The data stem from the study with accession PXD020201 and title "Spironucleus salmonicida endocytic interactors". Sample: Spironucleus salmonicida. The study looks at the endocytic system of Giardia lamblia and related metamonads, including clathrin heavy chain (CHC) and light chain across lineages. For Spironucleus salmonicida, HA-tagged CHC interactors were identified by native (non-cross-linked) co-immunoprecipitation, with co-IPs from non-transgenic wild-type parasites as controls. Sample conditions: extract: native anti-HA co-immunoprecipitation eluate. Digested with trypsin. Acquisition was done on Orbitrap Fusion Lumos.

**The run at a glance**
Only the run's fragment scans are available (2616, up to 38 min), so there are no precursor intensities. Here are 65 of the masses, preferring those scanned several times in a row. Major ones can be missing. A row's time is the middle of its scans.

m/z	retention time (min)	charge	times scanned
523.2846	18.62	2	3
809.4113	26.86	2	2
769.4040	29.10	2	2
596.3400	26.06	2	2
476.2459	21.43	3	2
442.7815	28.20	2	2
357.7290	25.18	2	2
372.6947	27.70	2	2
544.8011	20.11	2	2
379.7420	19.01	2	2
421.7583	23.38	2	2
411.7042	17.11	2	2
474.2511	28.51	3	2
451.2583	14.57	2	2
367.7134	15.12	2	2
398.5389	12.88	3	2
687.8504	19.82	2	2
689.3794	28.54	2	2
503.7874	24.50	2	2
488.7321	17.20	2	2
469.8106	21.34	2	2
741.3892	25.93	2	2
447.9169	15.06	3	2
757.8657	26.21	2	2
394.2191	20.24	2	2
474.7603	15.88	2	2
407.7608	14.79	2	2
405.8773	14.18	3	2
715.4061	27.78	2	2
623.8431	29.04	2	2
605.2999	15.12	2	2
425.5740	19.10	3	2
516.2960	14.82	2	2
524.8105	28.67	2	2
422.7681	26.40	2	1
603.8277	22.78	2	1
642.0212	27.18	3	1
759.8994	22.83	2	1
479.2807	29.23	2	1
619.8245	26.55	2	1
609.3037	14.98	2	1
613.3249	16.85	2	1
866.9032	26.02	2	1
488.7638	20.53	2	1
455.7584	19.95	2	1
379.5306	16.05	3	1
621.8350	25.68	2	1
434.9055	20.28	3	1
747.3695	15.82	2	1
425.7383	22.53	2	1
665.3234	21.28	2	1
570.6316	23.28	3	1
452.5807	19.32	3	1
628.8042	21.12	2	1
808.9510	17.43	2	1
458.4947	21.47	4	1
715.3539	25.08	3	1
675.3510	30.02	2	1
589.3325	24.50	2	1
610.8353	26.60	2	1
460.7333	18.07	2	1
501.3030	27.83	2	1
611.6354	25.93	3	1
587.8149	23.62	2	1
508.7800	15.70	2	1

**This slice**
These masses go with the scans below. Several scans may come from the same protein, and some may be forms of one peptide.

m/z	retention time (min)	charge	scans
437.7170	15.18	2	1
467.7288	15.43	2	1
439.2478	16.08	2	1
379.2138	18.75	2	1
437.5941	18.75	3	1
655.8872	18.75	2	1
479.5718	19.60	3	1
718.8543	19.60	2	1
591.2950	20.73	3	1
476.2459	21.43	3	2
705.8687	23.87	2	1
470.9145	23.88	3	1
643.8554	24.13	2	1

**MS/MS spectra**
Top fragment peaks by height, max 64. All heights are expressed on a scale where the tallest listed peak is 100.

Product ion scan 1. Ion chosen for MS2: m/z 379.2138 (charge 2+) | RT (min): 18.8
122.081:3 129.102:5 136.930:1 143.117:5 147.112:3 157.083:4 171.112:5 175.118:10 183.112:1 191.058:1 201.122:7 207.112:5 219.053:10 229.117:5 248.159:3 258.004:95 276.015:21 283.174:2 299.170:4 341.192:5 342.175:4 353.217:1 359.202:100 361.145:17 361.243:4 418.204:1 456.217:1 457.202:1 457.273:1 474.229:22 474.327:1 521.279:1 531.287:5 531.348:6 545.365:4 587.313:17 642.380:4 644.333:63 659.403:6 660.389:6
Potential peptides:
* LGIDPSR | firm
From: Cell division protein 48 (SS50377_21829, A0A9P8LYG3)
Assigned peaks: 359.202 = y3, 644.333 = y6, 474.229 = y4, 587.313 = y5, 175.118 = y1, 201.122 = int ID-CO, 229.117 = int ID, 143.117 = a2, 171.112 = b2, 341.192 = y3-H2O, 342.175 = y3-NH3, 457.202 = y4-NH3, 456.217 = y4-H2O

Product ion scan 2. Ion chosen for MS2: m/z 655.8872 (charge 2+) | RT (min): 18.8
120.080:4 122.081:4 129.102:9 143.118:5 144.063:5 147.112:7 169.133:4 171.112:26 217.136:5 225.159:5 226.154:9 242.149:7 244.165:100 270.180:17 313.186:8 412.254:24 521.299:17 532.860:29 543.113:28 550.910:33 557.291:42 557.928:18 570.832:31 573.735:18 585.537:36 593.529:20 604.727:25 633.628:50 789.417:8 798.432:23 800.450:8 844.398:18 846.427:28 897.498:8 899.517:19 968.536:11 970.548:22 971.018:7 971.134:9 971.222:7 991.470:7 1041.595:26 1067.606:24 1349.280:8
Potential peptides:
* VAVAAVKEEAVPK | firm
From: Cell division protein 48 (SS50377_21829, A0A9P8LYG3)
Assigned peaks: 244.165 = y2, 570.832 = y11^2, 1041.595 = y10, 171.112 = b2, 1067.606 = b11, 412.254 = b5, 970.548 = y9, 899.517 = y8, 270.180 = b3, 521.299 = y10^2, 968.536 = b10, 129.102 = y1-H2O, 226.154 = y2-H2O, 897.498 = b9, 800.450 = y7, 313.186 = int AVAA, 147.112 = y1, 242.149 = int AVA, 143.118 = a2

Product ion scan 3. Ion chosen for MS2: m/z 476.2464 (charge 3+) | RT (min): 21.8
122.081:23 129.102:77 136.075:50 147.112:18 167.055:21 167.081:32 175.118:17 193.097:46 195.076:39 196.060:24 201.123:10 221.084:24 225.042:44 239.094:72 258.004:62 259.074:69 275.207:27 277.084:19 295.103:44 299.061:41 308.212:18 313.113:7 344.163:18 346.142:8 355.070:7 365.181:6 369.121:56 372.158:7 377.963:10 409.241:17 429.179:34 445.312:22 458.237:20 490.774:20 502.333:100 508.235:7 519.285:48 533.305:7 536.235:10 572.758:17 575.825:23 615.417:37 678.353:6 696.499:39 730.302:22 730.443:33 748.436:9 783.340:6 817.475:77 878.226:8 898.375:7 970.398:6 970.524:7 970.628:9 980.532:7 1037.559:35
Potential peptides:
* EM[Oxidation]IGYSDLGGIKK | firm
From: Cell division protein 48 (SS50377_21829, A0A9P8LYG3)
Assigned peaks: 502.333 = y5, 817.475 = y8, 129.102 = y1-H2O, 259.074 = b2-H2O, 136.075 = imm Y, 519.285 = y10^2, 615.417 = y6, 1037.559 = y10, 429.179 = b4-H2O, 730.443 = y7, 275.207 = y2, 575.825 = y11^2, 445.312 = y4, 490.774 = y9^2, 277.084 = b2, 147.112 = y1, 308.212 = y6^2, 409.241 = y8^2, 980.532 = y9, 372.158 = b3-H2O

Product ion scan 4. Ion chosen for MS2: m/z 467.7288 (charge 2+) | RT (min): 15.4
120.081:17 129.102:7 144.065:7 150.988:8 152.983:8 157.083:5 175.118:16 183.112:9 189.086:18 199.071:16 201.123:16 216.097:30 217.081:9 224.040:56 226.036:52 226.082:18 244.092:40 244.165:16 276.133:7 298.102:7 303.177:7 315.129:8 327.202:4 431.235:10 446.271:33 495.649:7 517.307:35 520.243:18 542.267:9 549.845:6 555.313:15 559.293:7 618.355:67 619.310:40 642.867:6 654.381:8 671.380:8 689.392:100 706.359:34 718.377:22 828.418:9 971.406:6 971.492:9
Potential peptides:
* DTVVEM[Oxidation]PK | firm
From: Cell division protein 48 (SS50377_21829, A0A9P8LYG3)
Assigned peaks: 619.310 = y5, 718.377 = y6, 189.086 = a2, 520.243 = y4, 199.071 = b2-H2O, 244.165 = y2, 555.313 = y5-CH4SO, 217.081 = b2, 654.381 = y6-CH4SO, 129.102 = y1-H2O, 327.202 = y3-CH4SO

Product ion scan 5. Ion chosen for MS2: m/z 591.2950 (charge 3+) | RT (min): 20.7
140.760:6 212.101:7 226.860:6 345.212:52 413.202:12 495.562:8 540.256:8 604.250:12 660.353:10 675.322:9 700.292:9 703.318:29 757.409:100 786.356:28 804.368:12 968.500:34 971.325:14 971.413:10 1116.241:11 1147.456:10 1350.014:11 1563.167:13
Potential peptides:
* FTHAM[Oxidation]VTPNPSLDPTK | good
From: Cell division protein 48 (SS50377_21829, A0A9P8LYG3)
Assigned peaks: 757.409 = y7, 345.212 = y3, 968.500 = y9, 703.318 = b6, 786.356 = b7-H2O, 804.368 = b7, 604.250 = b5, 413.202 = int PSLD, 660.353 = y6, 675.322 = a6, 540.256 = b5-CH4SO, 212.101 = int PN

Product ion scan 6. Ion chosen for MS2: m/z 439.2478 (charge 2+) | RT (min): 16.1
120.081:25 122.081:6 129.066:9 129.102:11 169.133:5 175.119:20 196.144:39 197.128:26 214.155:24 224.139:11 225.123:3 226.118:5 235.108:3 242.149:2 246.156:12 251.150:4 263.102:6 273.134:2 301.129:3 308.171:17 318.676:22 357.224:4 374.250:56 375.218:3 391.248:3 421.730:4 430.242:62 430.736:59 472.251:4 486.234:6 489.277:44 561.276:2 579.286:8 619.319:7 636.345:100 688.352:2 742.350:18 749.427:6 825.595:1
Potential peptides:
* QIFDKAR | firm
From: Cell division protein 48 (SS50377_21829, A0A9P8LYG3)
Assigned peaks: 636.345 = y5, 430.242 = parent-H2O^2, 430.736 = parent-NH3^2, 374.250 = y3, 489.277 = y4, 120.081 = imm F, 214.155 = a2, 318.676 = y5^2, 175.119 = y1, 246.156 = y2, 224.139 = b2-H2O, 619.319 = y5-NH3, 486.234 = b4-H2O, 749.427 = y6, 263.102 = int FD, 357.224 = y3-NH3, 472.251 = y4-NH3, 225.123 = b2-NH3, 375.218 = y6^2, 235.108 = int FD-CO, 242.149 = b2

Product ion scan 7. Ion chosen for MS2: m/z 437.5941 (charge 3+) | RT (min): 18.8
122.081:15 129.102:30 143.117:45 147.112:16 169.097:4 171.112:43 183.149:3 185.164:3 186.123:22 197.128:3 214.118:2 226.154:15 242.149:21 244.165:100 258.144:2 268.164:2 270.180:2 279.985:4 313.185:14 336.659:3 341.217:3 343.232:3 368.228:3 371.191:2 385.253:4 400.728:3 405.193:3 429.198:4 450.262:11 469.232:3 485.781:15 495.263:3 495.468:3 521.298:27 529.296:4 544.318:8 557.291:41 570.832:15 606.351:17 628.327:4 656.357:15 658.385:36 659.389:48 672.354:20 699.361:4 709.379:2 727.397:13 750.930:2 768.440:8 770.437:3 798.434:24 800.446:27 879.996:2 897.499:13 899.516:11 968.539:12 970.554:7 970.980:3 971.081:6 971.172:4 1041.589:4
Same neutral mass as scan 2, at another charge and at about the same time. Recurring here: that scan's y1, y2, y7, y8, y9, y10, y10^2 and y11^2.
Potential peptides:
* VAVAAVKEEAVPK | firm
From: Cell division protein 48 (SS50377_21829, A0A9P8LYG3)
Assigned peaks: 244.165 = y2, 143.117 = a2, 171.112 = b2, 129.102 = y1-H2O, 521.298 = y10^2, 800.446 = y7, 242.149 = int AVA, 672.354 = y6, 606.351 = y12^2, 147.112 = y1, 485.781 = y9^2, 570.832 = y11^2, 226.154 = y2-H2O, 313.185 = int AVAA, 897.499 = b9, 968.539 = b10, 450.262 = y8^2, 899.516 = y8, 970.554 = y9, 1041.589 = y10, 429.198 = int EEAV, 343.232 = y3, 197.128 = int VP, 400.728 = y7^2, 341.217 = b4, 258.144 = int KE, 268.164 = int AVP, 270.180 = b3

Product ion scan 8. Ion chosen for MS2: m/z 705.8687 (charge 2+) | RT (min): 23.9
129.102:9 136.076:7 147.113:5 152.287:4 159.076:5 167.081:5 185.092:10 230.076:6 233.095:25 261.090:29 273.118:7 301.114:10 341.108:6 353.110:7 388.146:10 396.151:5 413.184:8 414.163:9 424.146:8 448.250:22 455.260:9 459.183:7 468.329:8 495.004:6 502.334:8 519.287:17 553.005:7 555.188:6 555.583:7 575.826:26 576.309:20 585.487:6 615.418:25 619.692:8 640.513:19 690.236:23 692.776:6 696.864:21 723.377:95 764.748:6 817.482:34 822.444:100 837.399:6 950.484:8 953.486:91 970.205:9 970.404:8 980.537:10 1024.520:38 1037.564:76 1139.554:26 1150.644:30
Relative to scan 3, the neutral mass is about 15.99 Da lighter. The peaks in common include scan 3's y1, y5, y6, y8, y9, y10, y10^2 and y11^2. Moved by the same mass: scan 3's b2 to 261.090.
Potential peptides:
* EMIGYSDLGGIKK | firm
From: Cell division protein 48 (SS50377_21829, A0A9P8LYG3)
Assigned peaks: 1037.564 = y10, 817.482 = y8, 1150.644 = y11, 261.090 = b2, 575.826 = y11^2, 233.095 = a2, 615.418 = y6, 696.864 = parent-H2O^2, 519.287 = y10^2, 980.537 = y9, 129.102 = y1-H2O, 413.184 = b4-H2O, 502.334 = y5, 136.076 = imm Y, 147.113 = y1
Looks chimeric with: TGNDAMVFQSVSR (2+, m/z 706.33): 159.076 = b2, 273.118 = b3, 388.146 = b4, 448.250 = y4, 459.183 = b5, 576.309 = y5, 723.377 = y6, 822.444 = y7, 953.486 = y8, 1024.520 = y9, 1139.554 = y10

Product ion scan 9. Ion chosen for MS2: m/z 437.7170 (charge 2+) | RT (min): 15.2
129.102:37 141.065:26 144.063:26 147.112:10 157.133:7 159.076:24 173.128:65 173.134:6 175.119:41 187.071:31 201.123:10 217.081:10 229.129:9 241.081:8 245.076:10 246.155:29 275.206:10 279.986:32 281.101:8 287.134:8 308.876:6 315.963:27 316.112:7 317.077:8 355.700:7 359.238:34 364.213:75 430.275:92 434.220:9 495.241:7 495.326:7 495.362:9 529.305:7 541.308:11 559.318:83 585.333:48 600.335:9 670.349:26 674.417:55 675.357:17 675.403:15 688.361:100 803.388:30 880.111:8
Potential peptides:
* ADEEALAR | firm
From: Cell division protein 48 (SS50377_21829, A0A9P8LYG3)
Assigned peaks: 688.361 = y6, 430.275 = y4, 559.318 = y5, 175.119 = y1, 359.238 = y3, 187.071 = b2, 803.388 = y7, 246.155 = y2, 670.349 = y6-H2O, 159.076 = a2, 541.308 = y5-H2O, 217.081 = int DE-CO, 245.076 = int DE, 229.129 = y2-NH3, 316.112 = b3

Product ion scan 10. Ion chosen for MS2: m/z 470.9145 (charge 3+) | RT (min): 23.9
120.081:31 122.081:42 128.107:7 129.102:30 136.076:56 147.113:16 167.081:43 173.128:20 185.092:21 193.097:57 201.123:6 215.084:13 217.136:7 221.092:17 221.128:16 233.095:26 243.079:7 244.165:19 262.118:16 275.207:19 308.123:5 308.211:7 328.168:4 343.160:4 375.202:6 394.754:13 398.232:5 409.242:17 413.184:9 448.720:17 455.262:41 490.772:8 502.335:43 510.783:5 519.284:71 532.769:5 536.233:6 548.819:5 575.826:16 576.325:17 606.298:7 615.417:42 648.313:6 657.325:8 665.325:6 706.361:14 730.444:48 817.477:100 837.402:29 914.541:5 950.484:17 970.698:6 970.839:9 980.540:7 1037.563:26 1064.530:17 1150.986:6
The same neutral mass as scan 8, in a different charge state and at about the same time. The peaks in common include scan 8's y1, y5, y6, y8, y9, y10, y10^2 and y11^2.
Potential peptides:
* EMIGYSDLGGIKK | firm
From: Cell division protein 48 (SS50377_21829, A0A9P8LYG3)
Assigned peaks: 817.477 = y8, 519.284 = y10^2, 193.097 = int GY-CO, 136.076 = imm Y, 730.444 = y7, 502.335 = y5, 615.417 = y6, 129.102 = y1-H2O, 233.095 = a2, 1037.563 = y10, 275.207 = y2, 576.325 = y11^2 13C, 409.242 = y8^2, 221.092 = int GY, 575.826 = y11^2, 147.113 = y1, 413.184 = b4-H2O, 490.772 = y9^2, 308.211 = y6^2, 243.079 = b2-H2O, 980.540 = y9, 308.123 = int GYS, 343.160 = int DLGG

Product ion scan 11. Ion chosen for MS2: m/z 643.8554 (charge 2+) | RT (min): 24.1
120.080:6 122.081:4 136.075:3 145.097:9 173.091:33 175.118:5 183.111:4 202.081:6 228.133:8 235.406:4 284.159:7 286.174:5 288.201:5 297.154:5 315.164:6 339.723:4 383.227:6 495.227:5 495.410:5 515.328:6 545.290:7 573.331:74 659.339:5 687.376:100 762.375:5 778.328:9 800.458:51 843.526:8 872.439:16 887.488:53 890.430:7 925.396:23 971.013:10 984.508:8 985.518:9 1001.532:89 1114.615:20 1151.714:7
Potential peptides:
* TALNSINPSTLR | firm
From: Cell division protein 48 (SS50377_21829, A0A9P8LYG3)
Assigned peaks: 687.376 = y6, 1001.532 = y9, 573.331 = y5, 887.488 = y8, 800.458 = y7, 173.091 = b2, 1114.615 = y10, 985.518 = y9-NH3 13C, 145.097 = a2, 984.508 = y9-NH3, 228.133 = int LN, 315.164 = int LNS, 202.081 = int NS, 297.154 = int LNS-H2O, 288.201 = y2, 175.118 = y1, 286.174 = b3

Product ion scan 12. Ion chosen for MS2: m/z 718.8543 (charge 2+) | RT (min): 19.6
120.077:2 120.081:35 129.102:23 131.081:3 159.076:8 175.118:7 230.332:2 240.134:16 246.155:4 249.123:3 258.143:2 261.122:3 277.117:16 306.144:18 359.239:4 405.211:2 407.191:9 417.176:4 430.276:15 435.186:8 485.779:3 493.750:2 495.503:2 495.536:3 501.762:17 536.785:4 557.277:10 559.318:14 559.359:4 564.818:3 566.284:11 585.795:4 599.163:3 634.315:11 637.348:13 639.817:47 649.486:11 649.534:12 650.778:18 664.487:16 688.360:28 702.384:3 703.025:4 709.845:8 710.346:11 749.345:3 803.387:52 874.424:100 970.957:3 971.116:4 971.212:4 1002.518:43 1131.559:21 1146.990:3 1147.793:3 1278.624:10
Against scan 9, this peptide measures about 562.27 Da heavier. Recurring here: that scan's y1, y2, y3, y4, y5, y6 and y7. Moved by the same mass: scan 9's b2 to 749.345 (b7 here).
Potential peptides:
* SAFEKADEEALAR | firm
From: Cell division protein 48 (SS50377_21829, A0A9P8LYG3)
Assigned peaks: 874.424 = y8, 803.387 = y7, 639.817 = y11^2, 1002.518 = y9, 120.081 = imm F, 688.360 = y6, 1131.559 = y10, 306.144 = b3, 501.762 = y9^2, 240.134 = int EK-H2O, 277.117 = int FE, 430.276 = y4, 559.318 = y5, 634.315 = b6, 710.346 = parent-NH3^2, 566.284 = y10^2, 1278.624 = y11, 557.277 = y10-H2O^2, 407.191 = a4, 709.845 = parent-H2O^2, 159.076 = b2, 435.186 = b4, 175.118 = y1, 246.155 = y2, 417.176 = b4-H2O, 359.239 = y3, 749.345 = b7, 131.081 = a2, 249.123 = int FE-CO, 405.211 = int FEK, 258.143 = int EK

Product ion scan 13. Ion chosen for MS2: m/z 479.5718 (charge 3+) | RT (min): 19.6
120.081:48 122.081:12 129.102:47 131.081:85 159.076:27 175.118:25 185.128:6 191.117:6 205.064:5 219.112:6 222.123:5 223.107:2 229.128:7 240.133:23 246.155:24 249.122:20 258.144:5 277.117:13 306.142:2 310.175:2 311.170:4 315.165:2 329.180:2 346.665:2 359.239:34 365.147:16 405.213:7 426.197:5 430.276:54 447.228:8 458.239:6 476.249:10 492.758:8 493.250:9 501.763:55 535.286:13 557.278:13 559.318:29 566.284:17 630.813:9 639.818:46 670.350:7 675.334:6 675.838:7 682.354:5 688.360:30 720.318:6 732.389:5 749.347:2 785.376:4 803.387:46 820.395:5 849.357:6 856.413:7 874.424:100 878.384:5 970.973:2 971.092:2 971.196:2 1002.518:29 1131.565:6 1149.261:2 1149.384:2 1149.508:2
Same neutral mass as scan 12, in a different charge state and at about the same time. The peaks in common include that scan's y6, y7, y8, y9, y9^2, y10, y10^2 and y11^2.
Potential peptides:
* SAFEKADEEALAR | firm
From: Cell division protein 48 (SS50377_21829, A0A9P8LYG3)
Assigned peaks: 874.424 = y8, 131.081 = a2, 501.763 = y9^2, 430.276 = y4, 120.081 = imm F, 803.387 = y7, 639.818 = y11^2, 359.239 = y3, 688.360 = y6, 559.318 = y5, 1002.518 = y9, 159.076 = b2, 175.118 = y1, 246.155 = y2, 240.133 = int EK-H2O, 249.122 = int FE-CO, 566.284 = y10^2, 277.117 = int FE, 557.278 = y10-H2O^2, 476.249 = int AFEK, 630.813 = y11-H2O^2, 493.250 = y9-NH3^2, 492.758 = y9-H2O^2, 675.838 = y12^2 13C, 670.350 = y6-H2O, 856.413 = y8-H2O, 405.213 = int FEK, 229.128 = y2-NH3, 191.117 = int AF-CO, 219.112 = int AF, 185.128 = int AL, 675.334 = y12^2, 1131.565 = y10, 878.384 = b8, 258.144 = int EK, 311.170 = int EKA-H2O, 785.376 = y7-H2O, 315.165 = int KAD, 329.180 = int EKA, 749.347 = b7, 306.142 = b3

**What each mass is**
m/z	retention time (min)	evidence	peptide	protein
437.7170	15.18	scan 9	ADEEALAR	Cell division protein 48 (A0A9P8LYG3)
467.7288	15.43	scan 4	DTVVEM[Oxidation]PK	Cell division protein 48 (A0A9P8LYG3)
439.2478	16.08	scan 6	QIFDKAR	Cell division protein 48 (A0A9P8LYG3)
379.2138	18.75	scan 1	LGIDPSR	Cell division protein 48 (A0A9P8LYG3)
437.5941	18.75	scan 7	VAVAAVKEEAVPK	Cell division protein 48 (A0A9P8LYG3)
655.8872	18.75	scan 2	VAVAAVKEEAVPK	Cell division protein 48 (A0A9P8LYG3)
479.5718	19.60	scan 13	SAFEKADEEALAR	Cell division protein 48 (A0A9P8LYG3)
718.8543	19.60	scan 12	SAFEKADEEALAR	Cell division protein 48 (A0A9P8LYG3)
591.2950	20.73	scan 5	FTHAM[Oxidation]VTPNPSLDPTK	Cell division protein 48 (A0A9P8LYG3)
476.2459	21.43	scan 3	EM[Oxidation]IGYSDLGGIKK	Cell division protein 48 (A0A9P8LYG3)
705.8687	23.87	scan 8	EMIGYSDLGGIKK	Cell division protein 48 (A0A9P8LYG3)
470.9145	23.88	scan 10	EMIGYSDLGGIKK	Cell division protein 48 (A0A9P8LYG3)
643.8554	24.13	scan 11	TALNSINPSTLR	Cell division protein 48 (A0A9P8LYG3)

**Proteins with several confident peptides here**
- Scans 1, 2, 3, 4, 5, 6, 7, 8, 9, 10, 11, 12 and 13: 9 peptides of Cell division protein 48 (SS50377_21829, A0A9P8LYG3). These scans cover residues 70-85, 204-216, 293-305, 463-482, 515-521, 570-576 and 814-826 of its 835 residues.